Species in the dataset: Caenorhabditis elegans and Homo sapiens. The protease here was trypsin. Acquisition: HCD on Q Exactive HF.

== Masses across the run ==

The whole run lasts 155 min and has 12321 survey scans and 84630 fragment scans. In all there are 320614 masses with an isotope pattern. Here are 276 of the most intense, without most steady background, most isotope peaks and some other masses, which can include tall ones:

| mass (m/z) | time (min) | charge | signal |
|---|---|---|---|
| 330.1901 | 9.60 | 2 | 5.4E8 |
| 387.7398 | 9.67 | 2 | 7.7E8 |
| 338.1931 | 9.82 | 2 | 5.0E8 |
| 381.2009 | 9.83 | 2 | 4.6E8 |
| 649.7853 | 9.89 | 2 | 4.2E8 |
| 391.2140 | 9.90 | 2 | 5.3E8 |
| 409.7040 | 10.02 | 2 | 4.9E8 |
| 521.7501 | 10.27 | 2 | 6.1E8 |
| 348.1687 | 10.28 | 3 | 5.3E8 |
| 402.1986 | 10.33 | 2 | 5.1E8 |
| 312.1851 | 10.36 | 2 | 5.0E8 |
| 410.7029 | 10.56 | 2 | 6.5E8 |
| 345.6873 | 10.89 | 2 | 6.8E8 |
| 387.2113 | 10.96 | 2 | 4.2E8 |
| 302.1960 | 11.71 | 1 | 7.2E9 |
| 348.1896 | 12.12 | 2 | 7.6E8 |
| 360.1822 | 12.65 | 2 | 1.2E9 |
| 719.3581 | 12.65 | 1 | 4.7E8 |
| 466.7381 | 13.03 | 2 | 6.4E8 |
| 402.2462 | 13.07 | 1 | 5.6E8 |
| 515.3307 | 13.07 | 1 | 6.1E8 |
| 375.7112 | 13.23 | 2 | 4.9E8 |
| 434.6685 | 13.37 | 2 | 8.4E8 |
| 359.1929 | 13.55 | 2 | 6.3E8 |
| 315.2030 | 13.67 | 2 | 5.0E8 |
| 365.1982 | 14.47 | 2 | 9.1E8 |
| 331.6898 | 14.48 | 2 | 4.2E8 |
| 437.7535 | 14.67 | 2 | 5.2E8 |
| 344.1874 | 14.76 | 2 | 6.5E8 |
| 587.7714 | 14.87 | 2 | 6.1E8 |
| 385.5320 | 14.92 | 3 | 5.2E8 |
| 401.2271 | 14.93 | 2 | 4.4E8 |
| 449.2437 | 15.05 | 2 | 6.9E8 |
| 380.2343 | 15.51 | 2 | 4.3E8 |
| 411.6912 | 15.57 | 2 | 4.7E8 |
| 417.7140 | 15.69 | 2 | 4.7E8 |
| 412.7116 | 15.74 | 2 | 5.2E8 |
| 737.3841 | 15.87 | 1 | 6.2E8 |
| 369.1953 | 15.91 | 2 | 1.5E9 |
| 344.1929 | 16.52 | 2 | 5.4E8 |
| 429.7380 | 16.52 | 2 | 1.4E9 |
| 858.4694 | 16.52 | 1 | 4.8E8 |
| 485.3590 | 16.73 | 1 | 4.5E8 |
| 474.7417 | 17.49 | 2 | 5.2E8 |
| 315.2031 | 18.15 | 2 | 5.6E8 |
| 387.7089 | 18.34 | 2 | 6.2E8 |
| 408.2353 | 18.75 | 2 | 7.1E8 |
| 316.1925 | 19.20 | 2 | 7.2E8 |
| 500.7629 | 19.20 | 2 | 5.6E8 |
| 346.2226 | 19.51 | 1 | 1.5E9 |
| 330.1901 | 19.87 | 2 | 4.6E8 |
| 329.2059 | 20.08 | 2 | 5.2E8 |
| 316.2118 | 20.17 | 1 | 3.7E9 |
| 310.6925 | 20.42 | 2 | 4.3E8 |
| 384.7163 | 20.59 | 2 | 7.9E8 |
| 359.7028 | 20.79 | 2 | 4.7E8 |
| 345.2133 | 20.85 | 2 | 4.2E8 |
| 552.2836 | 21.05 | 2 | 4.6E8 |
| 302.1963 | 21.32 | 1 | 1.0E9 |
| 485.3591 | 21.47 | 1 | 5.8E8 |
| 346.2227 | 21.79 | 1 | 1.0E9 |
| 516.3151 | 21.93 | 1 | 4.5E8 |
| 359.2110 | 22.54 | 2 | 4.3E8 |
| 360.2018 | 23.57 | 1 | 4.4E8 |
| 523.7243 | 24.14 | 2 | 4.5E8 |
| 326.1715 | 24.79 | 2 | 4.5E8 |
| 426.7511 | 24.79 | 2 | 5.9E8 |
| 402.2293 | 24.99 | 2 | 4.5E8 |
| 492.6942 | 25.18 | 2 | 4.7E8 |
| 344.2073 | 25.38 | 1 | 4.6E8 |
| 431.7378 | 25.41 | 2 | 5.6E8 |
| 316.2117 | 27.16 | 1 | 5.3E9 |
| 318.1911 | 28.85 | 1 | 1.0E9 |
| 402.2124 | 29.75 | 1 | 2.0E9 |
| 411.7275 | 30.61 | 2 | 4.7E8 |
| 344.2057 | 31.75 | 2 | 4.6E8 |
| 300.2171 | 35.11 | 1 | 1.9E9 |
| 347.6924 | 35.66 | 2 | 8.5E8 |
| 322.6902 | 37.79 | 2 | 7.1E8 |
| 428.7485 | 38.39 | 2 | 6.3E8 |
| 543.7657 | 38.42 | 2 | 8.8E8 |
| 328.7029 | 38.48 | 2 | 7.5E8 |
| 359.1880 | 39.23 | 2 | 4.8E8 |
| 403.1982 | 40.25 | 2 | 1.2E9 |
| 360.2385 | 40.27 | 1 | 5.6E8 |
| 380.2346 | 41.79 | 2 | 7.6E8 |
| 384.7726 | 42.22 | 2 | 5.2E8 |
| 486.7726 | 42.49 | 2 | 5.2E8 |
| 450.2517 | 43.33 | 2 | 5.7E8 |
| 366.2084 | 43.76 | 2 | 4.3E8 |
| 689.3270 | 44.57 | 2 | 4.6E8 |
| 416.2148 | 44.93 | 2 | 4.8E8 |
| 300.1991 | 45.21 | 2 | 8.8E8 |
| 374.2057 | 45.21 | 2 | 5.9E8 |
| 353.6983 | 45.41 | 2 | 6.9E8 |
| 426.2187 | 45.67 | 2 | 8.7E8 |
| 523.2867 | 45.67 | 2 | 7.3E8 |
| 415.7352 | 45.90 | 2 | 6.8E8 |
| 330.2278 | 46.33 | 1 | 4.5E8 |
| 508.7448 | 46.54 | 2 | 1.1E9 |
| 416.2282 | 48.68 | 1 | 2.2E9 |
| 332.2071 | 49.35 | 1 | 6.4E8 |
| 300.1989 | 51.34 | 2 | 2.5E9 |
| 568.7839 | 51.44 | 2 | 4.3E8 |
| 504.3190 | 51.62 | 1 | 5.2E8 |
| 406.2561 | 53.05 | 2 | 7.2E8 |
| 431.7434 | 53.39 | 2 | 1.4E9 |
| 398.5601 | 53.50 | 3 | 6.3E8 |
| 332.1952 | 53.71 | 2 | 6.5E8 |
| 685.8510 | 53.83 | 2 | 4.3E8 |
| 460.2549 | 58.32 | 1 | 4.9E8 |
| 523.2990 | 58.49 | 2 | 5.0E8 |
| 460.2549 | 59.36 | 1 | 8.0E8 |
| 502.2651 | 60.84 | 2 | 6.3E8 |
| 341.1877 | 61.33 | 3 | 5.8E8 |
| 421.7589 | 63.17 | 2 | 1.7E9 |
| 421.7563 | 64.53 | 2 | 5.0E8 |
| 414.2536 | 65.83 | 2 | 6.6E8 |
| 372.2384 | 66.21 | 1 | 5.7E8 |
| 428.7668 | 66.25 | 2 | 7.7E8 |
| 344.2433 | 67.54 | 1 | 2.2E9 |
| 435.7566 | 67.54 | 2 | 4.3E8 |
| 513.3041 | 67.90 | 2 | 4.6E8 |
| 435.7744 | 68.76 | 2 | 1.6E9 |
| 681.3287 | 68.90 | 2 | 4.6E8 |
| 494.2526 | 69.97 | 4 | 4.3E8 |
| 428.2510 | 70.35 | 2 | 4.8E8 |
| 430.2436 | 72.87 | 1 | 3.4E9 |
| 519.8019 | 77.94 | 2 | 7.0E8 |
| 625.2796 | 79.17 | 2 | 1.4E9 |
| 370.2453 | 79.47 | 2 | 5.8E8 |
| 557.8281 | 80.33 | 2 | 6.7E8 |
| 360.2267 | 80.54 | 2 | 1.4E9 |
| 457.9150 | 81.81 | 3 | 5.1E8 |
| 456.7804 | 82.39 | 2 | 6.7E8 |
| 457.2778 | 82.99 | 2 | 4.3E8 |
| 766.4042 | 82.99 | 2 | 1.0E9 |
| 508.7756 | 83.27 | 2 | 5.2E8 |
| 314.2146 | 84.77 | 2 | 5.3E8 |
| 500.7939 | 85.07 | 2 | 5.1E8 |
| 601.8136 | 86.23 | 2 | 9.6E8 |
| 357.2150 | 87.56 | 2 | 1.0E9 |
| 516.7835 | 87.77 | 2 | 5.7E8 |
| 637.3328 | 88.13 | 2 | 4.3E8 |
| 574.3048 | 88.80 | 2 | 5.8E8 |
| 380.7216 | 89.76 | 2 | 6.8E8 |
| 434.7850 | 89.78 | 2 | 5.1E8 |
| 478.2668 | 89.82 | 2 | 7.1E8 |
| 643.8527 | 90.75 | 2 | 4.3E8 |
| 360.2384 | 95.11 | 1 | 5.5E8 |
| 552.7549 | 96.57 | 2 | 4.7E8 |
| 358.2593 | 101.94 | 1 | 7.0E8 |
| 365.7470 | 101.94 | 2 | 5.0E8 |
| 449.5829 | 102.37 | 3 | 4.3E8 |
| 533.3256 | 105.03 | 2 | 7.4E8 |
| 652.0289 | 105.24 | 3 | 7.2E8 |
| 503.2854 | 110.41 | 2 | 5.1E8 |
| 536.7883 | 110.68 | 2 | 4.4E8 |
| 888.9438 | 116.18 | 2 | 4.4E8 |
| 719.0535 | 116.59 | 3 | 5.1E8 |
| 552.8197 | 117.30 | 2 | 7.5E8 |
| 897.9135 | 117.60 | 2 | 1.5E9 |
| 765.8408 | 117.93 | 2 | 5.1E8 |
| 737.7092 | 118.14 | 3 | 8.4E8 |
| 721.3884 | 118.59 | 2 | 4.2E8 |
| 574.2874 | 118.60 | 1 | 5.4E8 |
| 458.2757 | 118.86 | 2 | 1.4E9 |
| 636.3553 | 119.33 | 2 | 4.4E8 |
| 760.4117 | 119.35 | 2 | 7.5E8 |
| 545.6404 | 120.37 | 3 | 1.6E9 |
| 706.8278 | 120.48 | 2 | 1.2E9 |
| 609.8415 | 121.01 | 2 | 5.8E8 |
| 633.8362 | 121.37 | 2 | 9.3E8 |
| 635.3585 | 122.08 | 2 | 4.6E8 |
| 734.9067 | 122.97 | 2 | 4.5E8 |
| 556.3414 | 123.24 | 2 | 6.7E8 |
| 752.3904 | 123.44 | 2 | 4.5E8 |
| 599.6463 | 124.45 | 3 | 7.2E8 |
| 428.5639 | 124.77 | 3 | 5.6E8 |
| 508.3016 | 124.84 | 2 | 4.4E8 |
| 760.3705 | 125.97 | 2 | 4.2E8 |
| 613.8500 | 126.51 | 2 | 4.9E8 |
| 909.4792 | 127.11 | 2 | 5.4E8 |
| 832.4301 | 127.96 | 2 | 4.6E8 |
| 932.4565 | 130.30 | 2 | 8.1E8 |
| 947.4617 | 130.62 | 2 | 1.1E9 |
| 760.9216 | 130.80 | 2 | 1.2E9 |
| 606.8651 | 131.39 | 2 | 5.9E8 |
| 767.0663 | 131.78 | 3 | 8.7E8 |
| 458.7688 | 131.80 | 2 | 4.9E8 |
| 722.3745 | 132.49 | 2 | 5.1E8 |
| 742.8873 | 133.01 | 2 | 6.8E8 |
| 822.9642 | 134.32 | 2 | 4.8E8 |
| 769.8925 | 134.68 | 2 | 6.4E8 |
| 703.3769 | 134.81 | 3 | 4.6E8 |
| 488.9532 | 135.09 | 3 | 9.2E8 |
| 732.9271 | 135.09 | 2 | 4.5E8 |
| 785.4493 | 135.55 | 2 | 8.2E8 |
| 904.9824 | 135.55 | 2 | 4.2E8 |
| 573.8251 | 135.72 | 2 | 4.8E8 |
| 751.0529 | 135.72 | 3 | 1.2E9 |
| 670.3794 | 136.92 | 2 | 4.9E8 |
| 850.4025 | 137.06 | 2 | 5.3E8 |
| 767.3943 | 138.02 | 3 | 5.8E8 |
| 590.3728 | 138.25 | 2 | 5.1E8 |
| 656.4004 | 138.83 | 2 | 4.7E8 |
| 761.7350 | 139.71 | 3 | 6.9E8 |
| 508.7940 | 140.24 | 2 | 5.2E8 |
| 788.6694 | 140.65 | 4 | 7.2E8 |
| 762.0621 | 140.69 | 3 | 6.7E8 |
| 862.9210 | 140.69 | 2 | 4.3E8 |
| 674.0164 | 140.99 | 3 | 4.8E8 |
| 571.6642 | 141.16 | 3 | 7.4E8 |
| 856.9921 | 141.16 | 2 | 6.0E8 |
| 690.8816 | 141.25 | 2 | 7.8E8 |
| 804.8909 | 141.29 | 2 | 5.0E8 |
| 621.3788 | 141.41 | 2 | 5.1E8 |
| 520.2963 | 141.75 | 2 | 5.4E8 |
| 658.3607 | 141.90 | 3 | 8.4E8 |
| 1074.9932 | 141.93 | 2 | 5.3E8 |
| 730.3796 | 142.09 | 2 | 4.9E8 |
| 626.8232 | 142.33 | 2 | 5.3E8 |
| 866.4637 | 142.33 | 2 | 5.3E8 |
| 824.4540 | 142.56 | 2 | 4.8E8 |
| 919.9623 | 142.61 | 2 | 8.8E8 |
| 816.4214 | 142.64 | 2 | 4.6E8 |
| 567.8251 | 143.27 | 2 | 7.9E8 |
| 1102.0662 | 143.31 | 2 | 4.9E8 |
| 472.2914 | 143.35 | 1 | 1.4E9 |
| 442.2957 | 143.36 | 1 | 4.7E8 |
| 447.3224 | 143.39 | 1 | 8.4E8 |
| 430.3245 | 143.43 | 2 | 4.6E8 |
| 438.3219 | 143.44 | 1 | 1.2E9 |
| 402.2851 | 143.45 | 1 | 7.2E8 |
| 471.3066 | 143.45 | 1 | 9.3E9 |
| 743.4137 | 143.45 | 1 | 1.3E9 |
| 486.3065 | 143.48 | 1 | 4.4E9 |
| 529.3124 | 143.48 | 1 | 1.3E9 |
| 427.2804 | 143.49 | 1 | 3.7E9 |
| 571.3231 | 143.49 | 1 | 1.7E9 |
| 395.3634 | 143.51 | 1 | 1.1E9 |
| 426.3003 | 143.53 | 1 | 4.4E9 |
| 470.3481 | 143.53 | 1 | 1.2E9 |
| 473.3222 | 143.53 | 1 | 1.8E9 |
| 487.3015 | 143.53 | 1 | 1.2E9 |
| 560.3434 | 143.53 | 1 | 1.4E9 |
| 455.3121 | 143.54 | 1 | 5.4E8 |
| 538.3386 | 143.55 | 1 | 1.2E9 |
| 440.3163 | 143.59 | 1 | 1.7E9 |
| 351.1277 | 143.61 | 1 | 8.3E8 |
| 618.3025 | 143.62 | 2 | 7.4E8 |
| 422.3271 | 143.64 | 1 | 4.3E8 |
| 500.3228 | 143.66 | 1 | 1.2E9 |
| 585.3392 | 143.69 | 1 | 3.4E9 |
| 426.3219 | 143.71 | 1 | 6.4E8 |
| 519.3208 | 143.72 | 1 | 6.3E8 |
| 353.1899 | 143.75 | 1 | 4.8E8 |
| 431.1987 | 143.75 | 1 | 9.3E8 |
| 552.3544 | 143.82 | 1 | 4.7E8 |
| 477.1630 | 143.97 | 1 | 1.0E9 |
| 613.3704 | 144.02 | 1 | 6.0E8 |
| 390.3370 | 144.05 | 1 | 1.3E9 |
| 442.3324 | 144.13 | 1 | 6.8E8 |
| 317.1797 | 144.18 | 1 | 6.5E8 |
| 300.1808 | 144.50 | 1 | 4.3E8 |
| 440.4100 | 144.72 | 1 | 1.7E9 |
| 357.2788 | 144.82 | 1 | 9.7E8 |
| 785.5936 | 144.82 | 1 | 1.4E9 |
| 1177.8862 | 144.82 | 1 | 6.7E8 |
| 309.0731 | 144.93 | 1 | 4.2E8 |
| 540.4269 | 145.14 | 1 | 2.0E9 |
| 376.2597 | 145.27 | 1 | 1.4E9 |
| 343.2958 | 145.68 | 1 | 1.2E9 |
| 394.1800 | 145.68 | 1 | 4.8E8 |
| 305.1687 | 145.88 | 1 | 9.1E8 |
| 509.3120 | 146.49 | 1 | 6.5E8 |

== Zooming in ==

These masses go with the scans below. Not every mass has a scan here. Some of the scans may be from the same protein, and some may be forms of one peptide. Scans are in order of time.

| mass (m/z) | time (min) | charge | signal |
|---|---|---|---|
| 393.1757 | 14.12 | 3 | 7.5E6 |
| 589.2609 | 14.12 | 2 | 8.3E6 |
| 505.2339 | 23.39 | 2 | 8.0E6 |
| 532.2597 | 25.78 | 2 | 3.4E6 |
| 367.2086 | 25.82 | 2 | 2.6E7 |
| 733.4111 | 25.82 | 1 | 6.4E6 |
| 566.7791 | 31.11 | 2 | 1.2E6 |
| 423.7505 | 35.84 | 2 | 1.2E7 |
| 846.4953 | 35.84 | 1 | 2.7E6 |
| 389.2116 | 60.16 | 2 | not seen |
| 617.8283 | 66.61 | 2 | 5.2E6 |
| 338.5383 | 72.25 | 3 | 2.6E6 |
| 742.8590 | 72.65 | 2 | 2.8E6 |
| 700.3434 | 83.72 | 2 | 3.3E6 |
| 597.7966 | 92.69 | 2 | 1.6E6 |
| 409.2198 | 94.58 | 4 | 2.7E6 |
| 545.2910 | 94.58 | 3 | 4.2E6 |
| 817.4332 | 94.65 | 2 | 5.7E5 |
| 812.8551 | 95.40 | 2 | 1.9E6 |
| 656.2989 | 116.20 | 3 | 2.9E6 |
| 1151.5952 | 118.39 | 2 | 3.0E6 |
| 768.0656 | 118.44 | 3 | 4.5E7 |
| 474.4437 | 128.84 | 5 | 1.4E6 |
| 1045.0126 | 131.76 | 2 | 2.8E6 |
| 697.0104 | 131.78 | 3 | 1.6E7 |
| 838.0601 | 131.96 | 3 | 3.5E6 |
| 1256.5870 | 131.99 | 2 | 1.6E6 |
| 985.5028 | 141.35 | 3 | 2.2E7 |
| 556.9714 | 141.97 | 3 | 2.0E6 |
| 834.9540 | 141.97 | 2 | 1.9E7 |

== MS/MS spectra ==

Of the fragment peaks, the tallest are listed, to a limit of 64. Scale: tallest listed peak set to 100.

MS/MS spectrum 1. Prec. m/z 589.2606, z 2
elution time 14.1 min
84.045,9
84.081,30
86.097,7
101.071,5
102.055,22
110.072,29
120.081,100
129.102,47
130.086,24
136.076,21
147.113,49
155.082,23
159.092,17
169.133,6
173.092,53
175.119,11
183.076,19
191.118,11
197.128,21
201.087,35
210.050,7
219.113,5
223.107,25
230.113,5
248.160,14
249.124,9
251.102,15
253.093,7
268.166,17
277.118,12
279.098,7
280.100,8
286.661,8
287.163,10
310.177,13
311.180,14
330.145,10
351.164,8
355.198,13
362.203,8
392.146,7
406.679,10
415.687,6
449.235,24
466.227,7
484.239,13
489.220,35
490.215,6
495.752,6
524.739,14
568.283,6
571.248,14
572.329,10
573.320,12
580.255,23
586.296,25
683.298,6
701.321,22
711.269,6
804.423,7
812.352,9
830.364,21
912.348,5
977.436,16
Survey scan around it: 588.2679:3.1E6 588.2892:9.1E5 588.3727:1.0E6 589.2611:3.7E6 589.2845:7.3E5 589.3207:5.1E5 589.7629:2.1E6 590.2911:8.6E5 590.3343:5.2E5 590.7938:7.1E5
Labelled peaks:
mz,ion
84.045,Imm-E-18
84.081,Imm-K-17
102.055,a1
110.072,Imm-H
120.081,Imm-F
129.102,y1-18
130.086,y1-17
147.113,y1
173.092,a2
183.076,b2-18
191.118,int. AF-28
201.087,b2
219.113,int. AF
248.160,y2
249.124,int. FE-28
253.093,int. DH
277.118,int. FE
330.145,b3-18
351.164,y6^2
362.203,y3
392.146,int. FED
406.679,y7-18^2
415.687,y7^2
449.235,y4
489.220,y8^2
524.739,y9^2
568.283,y5-18
580.255,prec-18^2
586.296,y5
701.321,y6
711.269,b6-18
812.352,y7-18
830.364,y7
912.348,b8-18
977.436,y8
ID: EAFEDHSNTK 99%
Source protein: EF-hand domain-containing protein (CELE_W09G12.7, O45198)

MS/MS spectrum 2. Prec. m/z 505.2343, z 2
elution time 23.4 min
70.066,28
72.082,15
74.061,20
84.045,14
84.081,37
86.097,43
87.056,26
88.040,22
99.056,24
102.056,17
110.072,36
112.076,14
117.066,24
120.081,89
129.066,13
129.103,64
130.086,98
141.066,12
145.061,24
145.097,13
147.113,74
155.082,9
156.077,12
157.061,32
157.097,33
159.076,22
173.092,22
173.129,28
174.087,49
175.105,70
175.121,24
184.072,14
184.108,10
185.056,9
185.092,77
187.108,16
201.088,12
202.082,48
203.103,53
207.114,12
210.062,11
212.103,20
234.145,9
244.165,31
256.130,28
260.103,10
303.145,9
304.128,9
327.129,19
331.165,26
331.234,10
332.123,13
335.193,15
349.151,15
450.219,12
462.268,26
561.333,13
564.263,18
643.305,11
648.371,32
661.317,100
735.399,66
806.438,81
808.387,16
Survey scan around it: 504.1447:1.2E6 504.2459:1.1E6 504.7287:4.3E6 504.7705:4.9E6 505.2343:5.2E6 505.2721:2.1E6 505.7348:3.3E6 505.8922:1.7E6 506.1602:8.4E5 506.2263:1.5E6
Labelled peaks:
mz,ion
70.066,Imm-P
74.061,Imm-T
84.081,Imm-K-17
87.056,a1
88.040,Imm-D
120.081,Imm-F
129.103,y1-18
130.086,y1-17
147.113,y1
174.087,a2
184.072,b2-18
185.056,b2-17
202.082,b2
234.145,y2
327.129,int. PND
331.165,y6^2
332.123,b3-17
335.193,y3
349.151,b3
450.219,y4
564.263,y5
643.305,y6-18
661.317,y6
808.387,y7
ID: NSFPNDTSK 99%
Source protein: peptidylprolyl isomerase (fkb-6, O45418)
Likely co-fragmented peptide: TTASSVSTVR, charge 2, m/z 504.77; its peaks: y1 175.121, b2 203.103, y4 462.268, y5 561.333, y6 648.371, y7 735.399, y8 806.438

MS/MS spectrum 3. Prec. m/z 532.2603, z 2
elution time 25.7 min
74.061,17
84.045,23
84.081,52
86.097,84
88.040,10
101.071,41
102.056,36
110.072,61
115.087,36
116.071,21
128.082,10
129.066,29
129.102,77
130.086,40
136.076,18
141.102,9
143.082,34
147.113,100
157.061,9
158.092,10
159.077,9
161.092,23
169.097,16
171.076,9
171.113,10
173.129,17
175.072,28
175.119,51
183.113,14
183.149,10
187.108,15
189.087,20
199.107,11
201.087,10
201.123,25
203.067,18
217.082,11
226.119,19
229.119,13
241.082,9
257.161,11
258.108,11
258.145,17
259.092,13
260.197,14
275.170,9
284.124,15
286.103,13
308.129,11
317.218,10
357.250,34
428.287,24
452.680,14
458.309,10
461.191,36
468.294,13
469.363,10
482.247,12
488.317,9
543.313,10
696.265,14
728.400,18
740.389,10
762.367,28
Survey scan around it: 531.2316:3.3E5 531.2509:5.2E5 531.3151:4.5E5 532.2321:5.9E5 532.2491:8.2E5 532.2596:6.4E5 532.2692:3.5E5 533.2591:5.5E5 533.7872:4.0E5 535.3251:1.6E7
Labelled peaks:
mz,ion
74.061,Imm-T
84.081,Imm-K-17
86.097,Imm-L/I
88.040,Imm-D
129.102,y1-18
130.086,y1-17
147.113,y1
161.092,a2
171.076,b2-18
189.087,b2
258.108,int. ADA
260.197,y2
284.124,int. DAP
308.129,a3
357.250,y3
428.287,y4
543.313,y5
728.400,y7
ID: STM(ox)NADAPLK 95%
Source protein: EF-hand domain-containing protein (CELE_W09G12.7, O45198)

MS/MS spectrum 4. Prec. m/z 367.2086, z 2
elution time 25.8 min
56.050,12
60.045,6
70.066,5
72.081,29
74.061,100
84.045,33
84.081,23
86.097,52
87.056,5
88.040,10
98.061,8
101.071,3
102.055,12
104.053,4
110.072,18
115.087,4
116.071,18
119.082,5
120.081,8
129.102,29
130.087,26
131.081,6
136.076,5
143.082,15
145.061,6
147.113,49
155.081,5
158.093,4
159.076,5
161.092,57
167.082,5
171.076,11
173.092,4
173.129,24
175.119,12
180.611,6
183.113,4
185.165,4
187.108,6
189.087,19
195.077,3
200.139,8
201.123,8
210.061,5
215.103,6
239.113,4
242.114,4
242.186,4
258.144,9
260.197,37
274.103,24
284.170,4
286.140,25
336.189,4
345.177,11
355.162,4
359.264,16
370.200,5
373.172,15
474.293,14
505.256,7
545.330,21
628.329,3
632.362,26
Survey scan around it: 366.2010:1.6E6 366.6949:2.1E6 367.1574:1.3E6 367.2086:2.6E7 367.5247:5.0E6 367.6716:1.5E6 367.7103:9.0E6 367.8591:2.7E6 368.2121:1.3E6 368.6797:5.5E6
Labelled peaks:
mz,ion
60.045,Imm-S
72.081,Imm-V
74.061,a1
84.081,Imm-K-17
86.097,Imm-L/I
88.040,Imm-D
129.102,y1-18
130.087,y1-17
131.081,int. SA-28
147.113,y1
159.076,int. SA
161.092,a2
171.076,b2-18
187.108,int. DV-28
189.087,b2
215.103,int. DV
242.114,b3-18
242.186,y2-18
260.197,y2
274.103,int. SAD
286.140,int. ADV
359.264,y3
373.172,int. SADV
474.293,y4
545.330,y5
632.362,y6
ID: TSADVLK 99%
Source protein: Probable pyruvate dehydrogenase E1 component subunit alpha, mitochondrial (pdha-1, P52899)

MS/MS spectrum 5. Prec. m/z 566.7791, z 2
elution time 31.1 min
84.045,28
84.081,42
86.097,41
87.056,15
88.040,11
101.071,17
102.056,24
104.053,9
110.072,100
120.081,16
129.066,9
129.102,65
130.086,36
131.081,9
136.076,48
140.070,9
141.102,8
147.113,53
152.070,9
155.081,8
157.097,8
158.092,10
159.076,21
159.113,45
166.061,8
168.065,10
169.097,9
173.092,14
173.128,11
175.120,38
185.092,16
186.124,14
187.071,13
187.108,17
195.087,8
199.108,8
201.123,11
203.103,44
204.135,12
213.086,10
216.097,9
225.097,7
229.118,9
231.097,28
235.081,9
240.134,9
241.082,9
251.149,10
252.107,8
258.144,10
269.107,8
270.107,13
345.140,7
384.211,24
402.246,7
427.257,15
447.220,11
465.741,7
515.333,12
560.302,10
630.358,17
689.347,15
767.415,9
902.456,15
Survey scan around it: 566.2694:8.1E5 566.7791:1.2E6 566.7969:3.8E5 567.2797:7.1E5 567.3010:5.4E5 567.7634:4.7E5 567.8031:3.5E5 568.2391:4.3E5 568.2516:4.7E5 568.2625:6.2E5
Labelled peaks:
mz,ion
84.045,Imm-E-18
84.081,Imm-K-17
86.097,Imm-L/I
87.056,Imm-N
102.056,Imm-E
129.102,y1-18
130.086,y1-17
147.113,y1
203.103,a2
213.086,b2-18
231.097,b2
258.144,y2-18
345.140,b3
447.220,y4
560.302,y5
689.347,y6
902.456,y8
ID: TENVEINGEK 99%
Source protein: beta-N-acetylhexosaminidase (hex-3, G5EDG9)

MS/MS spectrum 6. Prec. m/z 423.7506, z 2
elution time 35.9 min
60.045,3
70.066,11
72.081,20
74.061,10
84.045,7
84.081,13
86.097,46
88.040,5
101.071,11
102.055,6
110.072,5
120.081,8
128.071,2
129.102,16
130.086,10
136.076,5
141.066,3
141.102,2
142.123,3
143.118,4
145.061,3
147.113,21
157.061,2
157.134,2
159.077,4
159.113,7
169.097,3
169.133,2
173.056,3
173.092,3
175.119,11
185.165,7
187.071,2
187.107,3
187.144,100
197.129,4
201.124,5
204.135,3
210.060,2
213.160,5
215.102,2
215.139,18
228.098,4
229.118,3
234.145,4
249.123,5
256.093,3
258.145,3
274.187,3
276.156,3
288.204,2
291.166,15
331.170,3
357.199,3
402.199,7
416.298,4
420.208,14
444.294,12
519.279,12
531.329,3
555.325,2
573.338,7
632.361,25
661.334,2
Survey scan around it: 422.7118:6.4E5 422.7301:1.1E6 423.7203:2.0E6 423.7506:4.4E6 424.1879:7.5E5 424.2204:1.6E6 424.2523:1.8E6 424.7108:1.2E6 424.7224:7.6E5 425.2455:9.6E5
Labelled peaks:
mz,ion
60.045,Imm-S
72.081,Imm-V
74.061,a1
84.045,Imm-E-18
84.081,Imm-K-17
86.097,Imm-L/I
102.055,Imm-E
129.102,y1-18
130.086,y1-17
145.061,int. GS
147.113,y1
159.077,int. EG-28
185.165,int. IV-28
187.071,int. EG
187.144,a2
197.129,b2-18
201.124,int. VE-28
213.160,int. IV
215.139,b2
229.118,int. VE
234.145,y2
291.166,y3
402.199,y4-18
420.208,y4
519.279,y5
632.361,y6
ID: TIIVEGSK 99%
Source protein: peptidylprolyl isomerase (fkb-6, O45418)

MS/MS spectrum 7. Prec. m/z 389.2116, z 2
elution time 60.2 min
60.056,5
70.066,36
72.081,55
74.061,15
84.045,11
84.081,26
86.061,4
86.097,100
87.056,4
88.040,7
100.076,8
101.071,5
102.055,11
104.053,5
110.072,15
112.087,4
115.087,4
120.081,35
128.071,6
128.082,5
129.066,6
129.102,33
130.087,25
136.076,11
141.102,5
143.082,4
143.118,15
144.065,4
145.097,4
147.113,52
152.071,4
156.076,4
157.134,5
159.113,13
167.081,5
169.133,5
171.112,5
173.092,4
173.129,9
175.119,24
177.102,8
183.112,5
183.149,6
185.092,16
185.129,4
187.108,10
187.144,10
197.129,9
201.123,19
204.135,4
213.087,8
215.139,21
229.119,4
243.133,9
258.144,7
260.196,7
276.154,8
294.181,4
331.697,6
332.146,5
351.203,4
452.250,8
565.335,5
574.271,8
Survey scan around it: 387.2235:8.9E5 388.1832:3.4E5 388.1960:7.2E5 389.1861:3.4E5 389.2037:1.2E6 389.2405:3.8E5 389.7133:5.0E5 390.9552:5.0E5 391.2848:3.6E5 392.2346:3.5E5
Labelled peaks:
mz,ion
70.066,Imm-P
74.061,Imm-T
84.081,Imm-K-17
86.097,Imm-L/I
88.040,a1
120.081,Imm-F
129.102,y1-18
130.087,y1-17
147.113,y1
185.092,a2
213.087,b2
294.181,y2
331.697,y6^2
351.203,y3
452.250,y4
565.335,y5
ID: DPITGFK 90%
Source protein: Probable pyruvate dehydrogenase E1 component subunit alpha, mitochondrial (pdha-1, P52899)

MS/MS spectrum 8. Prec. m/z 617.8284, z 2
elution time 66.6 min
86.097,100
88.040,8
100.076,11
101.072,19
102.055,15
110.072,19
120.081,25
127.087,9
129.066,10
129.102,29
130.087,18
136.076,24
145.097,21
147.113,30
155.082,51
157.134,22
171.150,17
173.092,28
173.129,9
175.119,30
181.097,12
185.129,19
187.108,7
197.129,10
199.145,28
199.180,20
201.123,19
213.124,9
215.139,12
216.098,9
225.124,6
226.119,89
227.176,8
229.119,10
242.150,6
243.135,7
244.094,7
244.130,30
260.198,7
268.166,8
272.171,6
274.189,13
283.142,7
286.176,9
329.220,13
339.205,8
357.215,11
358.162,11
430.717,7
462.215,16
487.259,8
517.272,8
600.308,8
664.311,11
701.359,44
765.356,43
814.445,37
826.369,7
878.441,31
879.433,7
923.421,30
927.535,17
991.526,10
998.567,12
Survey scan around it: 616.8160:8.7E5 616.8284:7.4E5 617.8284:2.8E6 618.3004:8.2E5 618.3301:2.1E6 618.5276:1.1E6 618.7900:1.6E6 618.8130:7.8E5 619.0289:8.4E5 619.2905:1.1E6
Labelled peaks:
mz,ion
86.097,Imm-L/I
102.055,Imm-E
145.097,a2
155.082,b2-18
157.134,int. AL-28
173.092,b2
175.119,y1
185.129,int. AL
197.129,int. LT-18
199.180,int. LL-28
201.123,int. EV-28
215.139,int. LT
216.098,int. NE-28
226.119,b3-18
227.176,int. LL
229.119,int. EV
244.094,int. NE
244.130,b3
268.166,int. TAL-18
274.189,y2
286.176,int. TAL
329.220,a4
339.205,b4-18
357.215,b4
430.717,y7-18^2
487.259,y8-18^2
517.272,y4
600.308,y5-64
664.311,y5
701.359,y6-64
765.356,y6
814.445,y7-64
878.441,y7
991.526,y8
998.567,y9-64
ID: ATALLTM(ox)NEVR 99%
Source protein: peptidylprolyl isomerase (fkb-6, O45418)

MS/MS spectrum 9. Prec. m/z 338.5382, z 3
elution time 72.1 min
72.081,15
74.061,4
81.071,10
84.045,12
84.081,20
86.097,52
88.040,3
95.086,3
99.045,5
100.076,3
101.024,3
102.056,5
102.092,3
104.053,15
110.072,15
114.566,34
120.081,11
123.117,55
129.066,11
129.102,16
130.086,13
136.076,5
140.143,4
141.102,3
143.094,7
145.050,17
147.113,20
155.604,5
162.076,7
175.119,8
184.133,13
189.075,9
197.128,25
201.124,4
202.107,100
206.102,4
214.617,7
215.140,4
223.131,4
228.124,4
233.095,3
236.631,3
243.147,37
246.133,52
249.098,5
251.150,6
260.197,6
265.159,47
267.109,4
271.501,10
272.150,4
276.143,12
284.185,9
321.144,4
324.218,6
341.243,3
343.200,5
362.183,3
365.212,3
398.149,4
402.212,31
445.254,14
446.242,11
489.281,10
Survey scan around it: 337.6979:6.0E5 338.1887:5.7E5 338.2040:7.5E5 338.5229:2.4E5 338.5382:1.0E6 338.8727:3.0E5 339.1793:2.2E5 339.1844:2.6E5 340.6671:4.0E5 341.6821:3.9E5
Labelled peaks: no assignments
ID: unknown

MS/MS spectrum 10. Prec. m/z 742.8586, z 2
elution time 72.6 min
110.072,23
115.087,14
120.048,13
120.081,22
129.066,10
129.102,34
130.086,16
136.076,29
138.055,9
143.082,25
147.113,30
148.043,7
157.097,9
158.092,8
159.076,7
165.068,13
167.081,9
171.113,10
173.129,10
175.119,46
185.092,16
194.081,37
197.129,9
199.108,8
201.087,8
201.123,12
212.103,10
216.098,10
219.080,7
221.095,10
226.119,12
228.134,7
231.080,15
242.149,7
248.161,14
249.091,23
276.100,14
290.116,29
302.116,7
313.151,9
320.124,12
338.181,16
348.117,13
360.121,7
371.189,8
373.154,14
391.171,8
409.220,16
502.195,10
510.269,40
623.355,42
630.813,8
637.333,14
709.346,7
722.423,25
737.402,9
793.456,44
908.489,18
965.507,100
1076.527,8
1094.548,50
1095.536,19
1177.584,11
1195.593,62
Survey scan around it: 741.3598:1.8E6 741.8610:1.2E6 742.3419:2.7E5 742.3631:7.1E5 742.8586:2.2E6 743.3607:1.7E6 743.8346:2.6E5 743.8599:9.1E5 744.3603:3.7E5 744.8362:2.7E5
Labelled peaks:
mz,ion
115.087,a2
136.076,Imm-Y
143.082,b2
158.092,y1-17
171.113,int. AV
175.119,y1
219.080,int. AM(ox)
221.095,int. M(ox)T-28
226.119,b3-64
231.080,int. M(ox)T-18
249.091,int. M(ox)T
290.116,b3
338.181,y2
373.154,b4-18
391.171,b4
409.220,y3
502.195,b5-18
510.269,y4
623.355,y5
722.423,y6
793.456,y7
908.489,y8
965.507,y9
1076.527,y10-18
1094.548,y10
1177.584,y11-18
1195.593,y11
ID: AAM(ox)TEGDAVITAYR 99%
Source protein: Probable pyruvate dehydrogenase E1 component subunit alpha, mitochondrial (pdha-1, P52899)

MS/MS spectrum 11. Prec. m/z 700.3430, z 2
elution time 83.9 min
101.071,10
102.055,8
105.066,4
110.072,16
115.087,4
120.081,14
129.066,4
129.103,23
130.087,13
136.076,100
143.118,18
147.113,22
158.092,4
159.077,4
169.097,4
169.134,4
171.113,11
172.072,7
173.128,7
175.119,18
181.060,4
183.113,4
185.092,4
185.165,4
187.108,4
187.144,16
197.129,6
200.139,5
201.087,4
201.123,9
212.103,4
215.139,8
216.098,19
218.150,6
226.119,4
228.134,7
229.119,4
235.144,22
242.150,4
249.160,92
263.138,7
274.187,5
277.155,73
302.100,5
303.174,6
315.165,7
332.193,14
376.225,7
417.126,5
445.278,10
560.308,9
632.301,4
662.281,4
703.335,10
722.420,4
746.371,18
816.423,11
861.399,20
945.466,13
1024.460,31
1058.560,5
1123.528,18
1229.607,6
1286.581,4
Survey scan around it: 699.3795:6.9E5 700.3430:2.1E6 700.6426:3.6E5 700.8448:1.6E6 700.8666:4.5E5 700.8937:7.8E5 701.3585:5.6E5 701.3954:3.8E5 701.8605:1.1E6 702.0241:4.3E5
Labelled peaks:
mz,ion
102.055,Imm-E
129.103,y1-18
130.087,y1-17
136.076,Imm-Y
147.113,y1
200.139,y2-18
201.123,y2-17
218.150,y2
228.134,int. LN
229.119,int. DL
235.144,int. YV-28
249.160,a2
263.138,int. YV
277.155,b2
302.100,int. DGE
315.165,y3-17
332.193,y3
376.225,b3
417.126,int. DGED
445.278,y4
560.308,y5
746.371,y7
861.399,y8
1024.460,y9
1123.528,y10
ID: IYVYDGEDLNAK 99%
Source protein: CUB-like domain-containing protein (CELE_F53C11.1, Q93765)

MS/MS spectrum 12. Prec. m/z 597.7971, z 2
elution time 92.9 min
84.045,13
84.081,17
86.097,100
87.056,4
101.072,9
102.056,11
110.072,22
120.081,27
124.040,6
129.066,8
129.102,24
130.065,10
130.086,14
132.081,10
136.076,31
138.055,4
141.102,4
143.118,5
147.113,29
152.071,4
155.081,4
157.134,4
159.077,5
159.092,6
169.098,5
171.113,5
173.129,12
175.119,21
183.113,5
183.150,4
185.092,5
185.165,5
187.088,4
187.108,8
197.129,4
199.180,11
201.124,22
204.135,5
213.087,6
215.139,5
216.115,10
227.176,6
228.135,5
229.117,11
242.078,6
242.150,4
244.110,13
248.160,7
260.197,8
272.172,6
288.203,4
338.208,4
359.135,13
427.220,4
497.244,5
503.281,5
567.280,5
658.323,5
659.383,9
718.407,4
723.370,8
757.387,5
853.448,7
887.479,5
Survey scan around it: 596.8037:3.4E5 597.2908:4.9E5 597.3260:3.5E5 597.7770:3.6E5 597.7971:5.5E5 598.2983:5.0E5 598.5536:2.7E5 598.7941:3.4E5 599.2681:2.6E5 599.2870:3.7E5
Labelled peaks:
mz,ion
84.081,Imm-K-17
86.097,Imm-L/I
129.102,y1-18
130.086,y1-17
147.113,y1
159.092,Imm-W
216.115,a2
228.135,int. GVA
244.110,b2
248.160,y2
359.135,b3
503.281,y5-64
567.280,y5
723.370,y7
887.479,y9-64
ID: GWDLGVATM(ox)TK 99%
Source protein: peptidylprolyl isomerase (fkb-6, O45418)

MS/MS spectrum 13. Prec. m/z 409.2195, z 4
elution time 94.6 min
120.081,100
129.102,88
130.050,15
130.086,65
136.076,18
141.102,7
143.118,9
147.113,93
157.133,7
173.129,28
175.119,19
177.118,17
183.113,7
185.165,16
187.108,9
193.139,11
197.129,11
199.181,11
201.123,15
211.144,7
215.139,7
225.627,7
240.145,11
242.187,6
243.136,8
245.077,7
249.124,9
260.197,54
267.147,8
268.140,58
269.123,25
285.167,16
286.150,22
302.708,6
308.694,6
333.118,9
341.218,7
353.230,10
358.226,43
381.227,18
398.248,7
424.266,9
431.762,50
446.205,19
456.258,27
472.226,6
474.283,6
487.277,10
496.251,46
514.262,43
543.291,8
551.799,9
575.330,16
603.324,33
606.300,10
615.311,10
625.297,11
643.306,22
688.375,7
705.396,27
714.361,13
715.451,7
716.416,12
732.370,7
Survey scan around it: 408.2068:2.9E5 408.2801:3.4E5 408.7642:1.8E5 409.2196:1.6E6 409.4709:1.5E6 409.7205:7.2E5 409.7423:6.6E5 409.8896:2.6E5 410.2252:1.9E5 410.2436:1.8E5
Labelled peaks:
mz,ion
120.081,Imm-F
129.102,y1-18
130.086,y1-17
147.113,y1
215.139,int. IE-28
242.187,y2-18
243.136,int. IE
245.077,int. DE
249.124,b4-17^2
260.197,y2
268.140,b2-18
269.123,b2-17
286.150,b2
358.226,y6^2
381.227,b3-18
431.762,y7^2
456.258,int. GRIE
474.283,int. FGRI
487.277,y8-18^2
496.251,b4-18
514.262,b4
551.799,y9-18^2
615.311,a5
625.297,b5-18
643.306,b5
715.451,y6
ID: ERIDEEFGRIELK 99%
Source protein: Mitochondrial import inner membrane translocase subunit tim-16 (F45G2.8, O62250)

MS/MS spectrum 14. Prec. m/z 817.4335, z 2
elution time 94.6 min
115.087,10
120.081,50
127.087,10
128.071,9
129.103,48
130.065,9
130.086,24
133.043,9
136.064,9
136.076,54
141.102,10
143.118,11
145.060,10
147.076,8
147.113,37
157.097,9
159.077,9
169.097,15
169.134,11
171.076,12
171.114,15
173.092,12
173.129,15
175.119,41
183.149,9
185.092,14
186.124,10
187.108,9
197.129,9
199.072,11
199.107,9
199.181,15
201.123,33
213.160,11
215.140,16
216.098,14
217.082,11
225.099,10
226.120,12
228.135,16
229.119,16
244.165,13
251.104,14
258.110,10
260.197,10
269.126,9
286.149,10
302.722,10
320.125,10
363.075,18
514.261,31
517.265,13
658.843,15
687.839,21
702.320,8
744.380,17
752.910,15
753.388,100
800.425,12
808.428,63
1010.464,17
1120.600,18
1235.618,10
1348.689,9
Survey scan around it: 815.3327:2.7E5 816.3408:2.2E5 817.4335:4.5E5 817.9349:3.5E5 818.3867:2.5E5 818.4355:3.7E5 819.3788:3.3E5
The same neutral mass as scan 13, at another charge and at about the same time. Shared peaks include scan 13's b2, b4, y1 and y2.
Labelled peaks:
mz,ion
120.081,Imm-F
129.103,y1-18
130.086,y1-17
147.113,y1
260.197,y2
269.126,b2-17
286.149,b2
514.261,b4
687.839,b11^2
744.380,b12^2
752.910,y12^2
808.428,prec-18^2
1120.600,y9
1235.618,y10
ID: ERIDEEFGRIELK 98%
Source protein: Mitochondrial import inner membrane translocase subunit tim-16 (F45G2.8, O62250)

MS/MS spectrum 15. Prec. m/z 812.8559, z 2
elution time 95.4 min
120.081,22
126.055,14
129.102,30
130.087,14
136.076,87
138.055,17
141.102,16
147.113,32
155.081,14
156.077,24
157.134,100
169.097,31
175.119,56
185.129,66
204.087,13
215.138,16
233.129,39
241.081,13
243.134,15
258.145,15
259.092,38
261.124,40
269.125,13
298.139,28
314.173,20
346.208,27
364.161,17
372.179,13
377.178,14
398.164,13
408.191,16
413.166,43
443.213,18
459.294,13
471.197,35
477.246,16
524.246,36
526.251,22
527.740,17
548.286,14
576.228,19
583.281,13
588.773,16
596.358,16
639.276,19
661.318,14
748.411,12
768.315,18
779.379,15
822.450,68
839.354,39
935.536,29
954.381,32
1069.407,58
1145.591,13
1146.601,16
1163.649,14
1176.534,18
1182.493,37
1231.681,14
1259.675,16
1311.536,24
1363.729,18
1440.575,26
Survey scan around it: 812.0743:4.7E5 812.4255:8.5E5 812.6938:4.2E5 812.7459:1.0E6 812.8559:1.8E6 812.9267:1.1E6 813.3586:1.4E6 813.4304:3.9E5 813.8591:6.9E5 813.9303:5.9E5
Labelled peaks:
mz,ion
120.081,Imm-F
157.134,a2
175.119,y1
185.129,b2
314.173,b3
372.179,int. IEE
377.178,y3
443.213,b4
524.246,y4
639.276,y5
768.315,y6
839.354,y7
954.381,y8
1069.407,y9
1182.493,y10
1311.536,y11
1440.575,y12
ID: AIEELDDAEDFSDR 99%
Source protein: EF-hand domain-containing protein (CELE_W09G12.7, O45198)
Likely co-fragmented peptide: YPAEDILPEHIAQK, charge 2, m/z 812.42; its peaks: y1 147.113, b2 261.124, y3 346.208, y4 459.294, b5 576.228, y7 822.450, y8 935.536, y10 1163.649, y12 1363.729

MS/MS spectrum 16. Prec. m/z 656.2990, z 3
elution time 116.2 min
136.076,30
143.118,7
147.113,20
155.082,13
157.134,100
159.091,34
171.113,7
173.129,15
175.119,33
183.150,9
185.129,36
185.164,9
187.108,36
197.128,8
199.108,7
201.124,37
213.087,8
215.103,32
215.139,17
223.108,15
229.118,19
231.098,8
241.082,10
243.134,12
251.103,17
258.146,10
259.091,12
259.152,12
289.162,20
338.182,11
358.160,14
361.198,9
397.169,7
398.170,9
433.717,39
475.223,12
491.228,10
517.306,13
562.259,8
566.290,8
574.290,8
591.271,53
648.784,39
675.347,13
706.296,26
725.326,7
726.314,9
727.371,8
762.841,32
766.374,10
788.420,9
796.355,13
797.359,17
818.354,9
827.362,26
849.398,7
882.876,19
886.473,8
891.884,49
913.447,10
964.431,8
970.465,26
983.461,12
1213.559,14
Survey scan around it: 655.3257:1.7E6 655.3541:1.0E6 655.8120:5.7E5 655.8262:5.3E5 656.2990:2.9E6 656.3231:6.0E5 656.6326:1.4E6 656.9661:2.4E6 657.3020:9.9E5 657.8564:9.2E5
Labelled peaks:
mz,ion
157.134,a2
159.091,Imm-W
175.119,y1
185.129,b2
201.124,int. LD-28
215.139,int. IE-28
229.118,int. LD
231.098,int. EE-28
241.082,int. EE-18
243.134,int. IE
259.091,int. EE
259.152,y3^2
358.160,int. ELD
361.198,y2
433.717,y6^2
491.228,y7^2
517.306,y3
591.271,y9^2
648.784,y10^2
706.296,y11^2
762.841,y12^2
818.354,y13-18^2
827.362,y13^2
849.398,y6-17
882.876,y14-18^2
891.884,y14^2
964.431,y7-17
ID: AIEELDDAEDFSDRWR 99%
Source protein: EF-hand domain-containing protein (CELE_W09G12.7, O45198)

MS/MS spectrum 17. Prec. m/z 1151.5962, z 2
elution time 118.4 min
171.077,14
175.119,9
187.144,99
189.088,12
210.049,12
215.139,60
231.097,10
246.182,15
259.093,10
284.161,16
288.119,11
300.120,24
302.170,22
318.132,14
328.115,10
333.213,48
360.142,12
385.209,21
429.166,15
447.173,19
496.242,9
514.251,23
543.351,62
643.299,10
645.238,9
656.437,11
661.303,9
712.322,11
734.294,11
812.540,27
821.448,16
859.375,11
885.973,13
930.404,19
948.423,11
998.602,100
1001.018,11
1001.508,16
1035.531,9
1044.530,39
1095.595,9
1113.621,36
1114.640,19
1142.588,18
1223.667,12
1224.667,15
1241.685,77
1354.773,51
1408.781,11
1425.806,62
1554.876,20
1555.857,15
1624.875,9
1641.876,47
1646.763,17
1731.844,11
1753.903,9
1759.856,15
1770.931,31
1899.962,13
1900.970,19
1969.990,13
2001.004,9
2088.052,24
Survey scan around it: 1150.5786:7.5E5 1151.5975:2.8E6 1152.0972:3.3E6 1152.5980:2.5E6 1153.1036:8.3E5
Labelled peaks:
mz,ion
171.077,int. ST-18
187.144,a2
189.088,int. ST
215.139,b2
231.097,int. TE
246.182,y2
259.093,int. EE
284.161,b3-18
288.119,int. SEA
300.120,int. STE-18
302.170,b3
318.132,int. STE
333.213,y3
360.142,int. TEE
385.209,b4-18
447.173,int. STEE
514.251,b5-18
543.351,y5
643.299,b6-18
656.437,y6
661.303,b6
812.540,y7
821.448,y15^2
859.375,b8-18
885.973,y16^2
930.404,b9-18
948.423,b9
998.602,y9
1001.018,y18^2
1035.531,y19-18^2
1044.530,y19^2
1095.595,y10-18
1113.621,y10
1142.588,prec-18^2
1223.667,y11-18
1224.667,y11-17
1241.685,y11
1354.773,y12
1408.781,y13-17
1425.806,y13
1554.876,y14
1624.875,y15-17
1641.876,y15
1646.763,b15
1731.844,a16
1753.903,y16-17
1759.856,b16
1770.931,y16
1899.962,y17
1900.970,y17+i
1969.990,b18
2001.004,y18
2088.052,y19
ID: TISTEESEAIQDGERLPLSVK 99%
Source protein: Probable coatomer subunit beta' (copb-2, Q20168)

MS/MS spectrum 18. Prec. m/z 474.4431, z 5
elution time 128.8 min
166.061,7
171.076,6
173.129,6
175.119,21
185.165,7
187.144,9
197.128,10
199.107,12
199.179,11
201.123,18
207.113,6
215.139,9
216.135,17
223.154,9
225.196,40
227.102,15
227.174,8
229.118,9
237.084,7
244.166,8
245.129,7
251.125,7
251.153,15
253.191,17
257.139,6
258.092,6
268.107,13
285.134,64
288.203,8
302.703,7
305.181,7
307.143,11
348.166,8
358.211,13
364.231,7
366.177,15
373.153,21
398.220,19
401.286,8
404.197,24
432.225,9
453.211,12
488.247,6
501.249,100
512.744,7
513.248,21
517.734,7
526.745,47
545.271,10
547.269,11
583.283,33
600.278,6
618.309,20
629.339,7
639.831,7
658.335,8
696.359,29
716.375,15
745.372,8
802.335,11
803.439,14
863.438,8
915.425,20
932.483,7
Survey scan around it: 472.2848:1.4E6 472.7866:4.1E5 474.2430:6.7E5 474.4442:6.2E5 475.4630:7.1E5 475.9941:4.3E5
Labelled peaks:
mz,ion
199.107,int. PE-28
199.179,int. IL-28
201.123,int. ID-28
216.135,int. SK
227.102,int. PE
227.174,int. IL
229.118,int. ID
251.125,y4^2
257.139,a2
258.092,int. PC(cam)
285.134,b2
307.143,y2
364.231,int. LHI
366.177,int. HID
398.220,b3
404.197,y3
432.225,y7^2
453.211,int. HIDS
501.249,y4
513.248,b4
517.734,b9-18^2
526.745,b9^2
545.271,y9^2
583.283,b10^2
600.278,b5
629.339,y5
639.831,b11^2
716.375,y6
802.335,b7
863.438,y7
915.425,b8
ID: FHIDSSDLHILPEFSKPPC(cam)K via the M+1 peak 99%
Source protein: Solute carrier family 12 protein B0303.11 (B0303.11, P34261)

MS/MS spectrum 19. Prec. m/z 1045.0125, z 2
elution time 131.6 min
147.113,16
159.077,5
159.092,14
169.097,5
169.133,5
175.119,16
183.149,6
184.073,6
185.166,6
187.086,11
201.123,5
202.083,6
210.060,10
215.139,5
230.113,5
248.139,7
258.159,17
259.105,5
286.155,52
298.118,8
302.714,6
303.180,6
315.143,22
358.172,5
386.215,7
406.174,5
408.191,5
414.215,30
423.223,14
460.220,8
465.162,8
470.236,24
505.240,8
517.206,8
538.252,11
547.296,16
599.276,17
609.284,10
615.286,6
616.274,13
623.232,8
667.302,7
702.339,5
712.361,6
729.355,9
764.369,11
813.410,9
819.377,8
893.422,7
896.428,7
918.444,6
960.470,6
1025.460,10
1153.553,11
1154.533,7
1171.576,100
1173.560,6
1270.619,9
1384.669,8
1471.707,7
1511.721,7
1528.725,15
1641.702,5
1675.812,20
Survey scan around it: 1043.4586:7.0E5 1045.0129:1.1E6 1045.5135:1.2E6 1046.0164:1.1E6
Labelled peaks:
mz,ion
147.113,y1
159.092,Imm-W
184.073,int. SN-18
202.083,int. SN
215.139,int. TL
258.159,a2
259.105,int. GSN
286.155,b2
315.143,int. WQ
358.172,int. GSNV
386.215,a3
406.174,int. FGSN
414.215,b3
460.220,int. PNFT
470.236,y4
599.276,y5
712.361,y6
813.410,y7
819.377,b7
893.422,y16-18^2
918.444,b8
960.470,y8
1153.553,y10-18
1154.533,y10-17
1171.576,y10
1384.669,y12
1471.707,y13
1511.721,y14-17
1528.725,y14
1675.812,y15
ID: VWQFGSNVPNFTLEGHEK 99%
Source protein: Probable coatomer subunit beta' (copb-2, Q20168)

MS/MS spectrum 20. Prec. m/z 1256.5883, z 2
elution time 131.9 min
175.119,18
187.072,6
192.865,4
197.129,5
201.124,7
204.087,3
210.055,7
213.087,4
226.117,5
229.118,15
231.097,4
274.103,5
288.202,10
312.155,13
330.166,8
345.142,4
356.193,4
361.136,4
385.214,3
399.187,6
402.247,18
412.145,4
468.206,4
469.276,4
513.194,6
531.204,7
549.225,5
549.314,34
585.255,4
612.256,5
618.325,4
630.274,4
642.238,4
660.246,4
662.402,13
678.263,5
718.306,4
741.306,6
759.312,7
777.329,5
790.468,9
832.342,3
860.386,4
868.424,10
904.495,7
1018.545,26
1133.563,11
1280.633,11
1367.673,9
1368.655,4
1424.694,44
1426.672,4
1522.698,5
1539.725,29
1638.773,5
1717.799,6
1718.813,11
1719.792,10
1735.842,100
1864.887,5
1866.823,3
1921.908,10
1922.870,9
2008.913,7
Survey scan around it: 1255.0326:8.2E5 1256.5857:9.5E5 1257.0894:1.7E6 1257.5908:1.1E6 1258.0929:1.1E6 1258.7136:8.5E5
Labelled peaks:
mz,ion
175.119,y1
187.072,int. GE
197.129,int. PV
201.124,a2
213.087,int. ET-18
229.118,b2
231.097,int. ET
274.103,int. SGE
288.202,y2
312.155,b3-18
330.166,b3
356.193,int. NQI
361.136,int. SSGE
399.187,b4-18
402.247,y3
549.314,y4
630.274,b7-18
662.402,y5
759.312,b8-18
777.329,b8
868.424,y15^2
904.495,y7
1018.545,y8
1133.563,y9
1280.633,y10
1367.673,y11
1424.694,y12
1522.698,y13-17
1539.725,y13
1638.773,y14
1718.813,y15-17
1735.842,y15
1864.887,y16
1921.908,y17
ID: VETSSSGEPVDGSFDNNQIFNLR 99%
Source protein: Solute carrier family 12 protein B0303.11 (B0303.11, P34261)

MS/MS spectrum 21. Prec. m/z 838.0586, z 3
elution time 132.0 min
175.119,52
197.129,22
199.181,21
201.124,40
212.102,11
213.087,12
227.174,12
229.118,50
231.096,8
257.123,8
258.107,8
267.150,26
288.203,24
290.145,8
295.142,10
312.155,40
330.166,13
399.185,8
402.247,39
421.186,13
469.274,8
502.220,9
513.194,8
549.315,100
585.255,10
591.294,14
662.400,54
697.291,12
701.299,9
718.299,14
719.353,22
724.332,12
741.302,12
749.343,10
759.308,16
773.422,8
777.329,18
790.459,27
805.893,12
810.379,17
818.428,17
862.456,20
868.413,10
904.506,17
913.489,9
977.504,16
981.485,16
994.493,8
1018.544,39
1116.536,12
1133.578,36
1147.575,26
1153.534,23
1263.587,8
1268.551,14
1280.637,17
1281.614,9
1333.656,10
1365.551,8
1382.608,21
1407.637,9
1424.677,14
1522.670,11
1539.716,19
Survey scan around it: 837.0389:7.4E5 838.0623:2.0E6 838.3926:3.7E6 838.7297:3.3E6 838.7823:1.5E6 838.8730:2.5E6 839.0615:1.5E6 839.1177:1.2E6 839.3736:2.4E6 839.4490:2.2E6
Same neutral mass as scan 20, at another charge and at about the same time. Shared peaks include that scan's y4, y5, y7, y8, y9, y10, y12 and y13.
Labelled peaks:
mz,ion
175.119,y1
197.129,int. PV
201.124,a2
213.087,int. ET-18
229.118,b2
231.096,int. ET
288.203,y2
312.155,b3-18
330.166,b3
399.185,b4-18
402.247,y3
549.315,y4
662.400,y5
759.308,b8-18
773.422,y6-17
777.329,b8
790.459,y6
904.506,y7
1018.544,y8
1116.536,y9-17
1133.578,y9
1280.637,y10
1424.677,y12
1539.716,y13
ID: VETSSSGEPVDGSFDNNQIFNLR 99%
Source protein: Solute carrier family 12 protein B0303.11 (B0303.11, P34261)
Likely co-fragmented peptide: FFNDGDYVQAVMDR, charge 2, m/z 838.87; its peaks: y2 290.145, b2 295.142, y3 421.186, y5 591.294, y6 719.353, y8 981.485, y10 1153.534, y11 1268.551, y12 1382.608

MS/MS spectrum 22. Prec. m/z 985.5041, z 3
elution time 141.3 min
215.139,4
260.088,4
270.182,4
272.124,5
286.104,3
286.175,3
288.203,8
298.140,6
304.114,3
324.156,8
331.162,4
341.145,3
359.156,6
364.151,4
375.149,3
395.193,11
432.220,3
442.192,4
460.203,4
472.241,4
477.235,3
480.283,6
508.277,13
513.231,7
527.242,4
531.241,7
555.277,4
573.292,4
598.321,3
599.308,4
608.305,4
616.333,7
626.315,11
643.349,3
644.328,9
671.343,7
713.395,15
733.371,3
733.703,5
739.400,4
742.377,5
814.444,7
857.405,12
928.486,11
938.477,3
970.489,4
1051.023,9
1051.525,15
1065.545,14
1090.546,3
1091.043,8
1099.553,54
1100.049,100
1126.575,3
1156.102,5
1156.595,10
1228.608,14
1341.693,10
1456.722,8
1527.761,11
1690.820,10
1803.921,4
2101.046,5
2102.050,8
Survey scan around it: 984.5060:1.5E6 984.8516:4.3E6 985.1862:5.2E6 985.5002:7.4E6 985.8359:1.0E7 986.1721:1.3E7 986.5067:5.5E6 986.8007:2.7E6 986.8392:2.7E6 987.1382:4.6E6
Labelled peaks:
mz,ion
260.088,int. SDG
270.182,int. GVL
272.124,int. DGV
286.104,int. TSD-18
286.175,b3
288.203,y2
298.140,int. PEA
304.114,int. TSD
324.156,int. PPE
359.156,int. SDGV
375.149,int. ATSD
395.193,int. PPEA
477.235,int. EALY
508.277,int. PPEAL
527.242,b6-18
599.308,y5-17
616.333,a7
626.315,b7-18
644.328,b7
671.343,y11^2
713.395,y6
739.400,b8-18
814.444,y7
928.486,y8
1051.023,y18^2
1051.525,y18^2+i
1065.545,y9
1090.546,y19-18^2
1091.043,y19-17^2
1099.553,y19^2
1100.049,y19^2+i
1156.102,y20^2
1156.595,y20^2+i
1228.608,y10
1341.693,y11
1456.722,y12
1527.761,y13
1690.820,y14
1803.921,y15
2101.046,y18
2102.050,y18+i
ID: IATSDGVLPPEALYADIYHNTPAQEIR 99%
Source protein: Probable pyruvate dehydrogenase E1 component subunit alpha, mitochondrial (pdha-1, P52899)

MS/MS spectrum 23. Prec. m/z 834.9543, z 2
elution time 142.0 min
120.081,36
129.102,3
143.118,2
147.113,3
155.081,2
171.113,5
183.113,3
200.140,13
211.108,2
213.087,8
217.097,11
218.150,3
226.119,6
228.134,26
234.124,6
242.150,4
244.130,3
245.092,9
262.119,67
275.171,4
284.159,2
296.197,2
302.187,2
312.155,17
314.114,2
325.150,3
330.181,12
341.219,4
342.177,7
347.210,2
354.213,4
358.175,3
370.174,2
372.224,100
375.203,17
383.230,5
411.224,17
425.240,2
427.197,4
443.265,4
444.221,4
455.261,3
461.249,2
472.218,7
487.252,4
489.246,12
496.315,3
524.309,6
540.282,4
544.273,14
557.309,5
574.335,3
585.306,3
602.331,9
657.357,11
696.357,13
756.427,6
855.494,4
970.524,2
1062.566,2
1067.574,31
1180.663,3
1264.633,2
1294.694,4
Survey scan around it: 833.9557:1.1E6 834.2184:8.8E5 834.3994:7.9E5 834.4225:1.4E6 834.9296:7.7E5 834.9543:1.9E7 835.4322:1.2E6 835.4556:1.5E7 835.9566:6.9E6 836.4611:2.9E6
Labelled peaks:
mz,ion
120.081,Imm-F
129.102,y1-18
143.118,int. IG-28
147.113,y1
155.081,int. PG
171.113,int. IG
200.140,y2-18
213.087,int. PD
218.150,y2
226.119,int. PGA
228.134,int. NI
234.124,a2
245.092,b2-17
262.119,b2
275.171,y3
312.155,int. PDV
341.219,int. INL
342.177,int. NIN
347.210,a3
354.213,y4-18
358.175,b3-17
372.224,y4
375.203,b3
411.224,int. PDVV
425.240,int. LPDV
455.261,int. NINL
461.249,a4
472.218,b4-17
487.252,y5
489.246,b4
524.309,int. PDVVI
544.273,y6
574.335,a5
585.306,b5-17
602.331,b5
657.357,y7
756.427,y8
855.494,y9
970.524,y10
1067.574,y11
1180.663,y12
1294.694,y13
ID: FNINLPDVVIGDPGAK 99%
Source protein: CUB-like domain-containing protein (CELE_F53C11.1, Q93765)

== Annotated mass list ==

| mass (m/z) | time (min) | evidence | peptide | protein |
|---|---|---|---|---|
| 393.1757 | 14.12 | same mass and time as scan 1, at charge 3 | EAFEDHSNTK | EF-hand domain-containing protein (O45198) |
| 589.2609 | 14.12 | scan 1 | EAFEDHSNTK | EF-hand domain-containing protein (O45198) |
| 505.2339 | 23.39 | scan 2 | NSFPNDTSK | fkb-6 |
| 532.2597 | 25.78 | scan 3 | STM(ox)NADAPLK | EF-hand domain-containing protein (O45198) |
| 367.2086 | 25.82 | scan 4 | TSADVLK | pdha-1 |
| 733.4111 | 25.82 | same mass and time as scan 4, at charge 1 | TSADVLK | pdha-1 |
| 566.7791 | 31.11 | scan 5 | TENVEINGEK | hex-3 |
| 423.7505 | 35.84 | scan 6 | TIIVEGSK | fkb-6 |
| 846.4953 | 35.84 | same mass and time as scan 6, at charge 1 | TIIVEGSK | fkb-6 |
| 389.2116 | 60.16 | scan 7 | DPITGFK | pdha-1 |
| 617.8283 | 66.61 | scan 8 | ATALLTM(ox)NEVR | fkb-6 |
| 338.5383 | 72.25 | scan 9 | not assigned | - |
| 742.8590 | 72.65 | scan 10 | AAM(ox)TEGDAVITAYR | pdha-1 |
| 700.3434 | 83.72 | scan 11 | IYVYDGEDLNAK | CUB-like domain-containing protein (Q93765) |
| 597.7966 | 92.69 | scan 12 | GWDLGVATM(ox)TK | fkb-6 |
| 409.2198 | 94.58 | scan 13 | ERIDEEFGRIELK | F45G2.8 |
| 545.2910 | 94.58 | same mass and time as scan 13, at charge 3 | ERIDEEFGRIELK | F45G2.8 |
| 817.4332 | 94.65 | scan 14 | ERIDEEFGRIELK | F45G2.8 |
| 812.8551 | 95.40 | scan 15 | AIEELDDAEDFSDR | EF-hand domain-containing protein (O45198) |
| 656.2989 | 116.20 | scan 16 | AIEELDDAEDFSDRWR | EF-hand domain-containing protein (O45198) |
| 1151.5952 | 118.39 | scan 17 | TISTEESEAIQDGERLPLSVK | copb-2 |
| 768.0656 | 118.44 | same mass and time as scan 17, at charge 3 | TISTEESEAIQDGERLPLSVK | copb-2 |
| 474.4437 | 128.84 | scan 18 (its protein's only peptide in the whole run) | FHIDSSDLHILPEFSKPPC(cam)K via the M+1 peak | B0303.11 (rests on one peptide) |
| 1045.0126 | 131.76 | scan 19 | VWQFGSNVPNFTLEGHEK | copb-2 |
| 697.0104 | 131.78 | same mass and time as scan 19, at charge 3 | VWQFGSNVPNFTLEGHEK | copb-2 |
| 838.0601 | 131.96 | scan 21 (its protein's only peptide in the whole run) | VETSSSGEPVDGSFDNNQIFNLR | B0303.11 (rests on one peptide) |
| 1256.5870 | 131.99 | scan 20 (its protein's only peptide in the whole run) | VETSSSGEPVDGSFDNNQIFNLR | B0303.11 (rests on one peptide) |
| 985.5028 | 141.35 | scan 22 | IATSDGVLPPEALYADIYHNTPAQEIR | pdha-1 |
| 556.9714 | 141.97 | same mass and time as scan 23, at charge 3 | FNINLPDVVIGDPGAK | CUB-like domain-containing protein (Q93765) |
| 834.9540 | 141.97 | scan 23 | FNINLPDVVIGDPGAK | CUB-like domain-containing protein (Q93765) |

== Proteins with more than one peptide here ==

- Scans 1, 3, 15 and 16: 4 peptides of EF-hand domain-containing protein (CELE_W09G12.7, O45198). These scans cover residues 9-18, 30-45 and 64-73 of its 433 residues.
- Scans 2, 6, 8 and 12: 4 peptides of peptidylprolyl isomerase (fkb-6, O45418). These scans cover residues 72-82, 136-152 and 344-354 of its 431 residues.
- Scans 4, 7, 10 and 22: 4 peptides of Probable pyruvate dehydrogenase E1 component subunit alpha, mitochondrial (pdha-1, P52899). These scans cover residues 100-113, 309-315, 346-372 and 386-392 of its 397 residues.
- Scans 11 and 23: 2 peptides of CUB-like domain-containing protein (CELE_F53C11.1, Q93765). These scans cover residues 177-188 and 385-400 of its 494 residues.
- Scans 17 and 19: 2 peptides of Probable coatomer subunit beta' (copb-2, Q20168). These scans cover residues 169-186 and 329-349 of its 1000 residues.
- Scans 18, 20 and 21: 2 peptides of Solute carrier family 12 protein B0303.11 (B0303.11, P34261). These scans cover residues 800-819 and 834-856 of its 927 residues.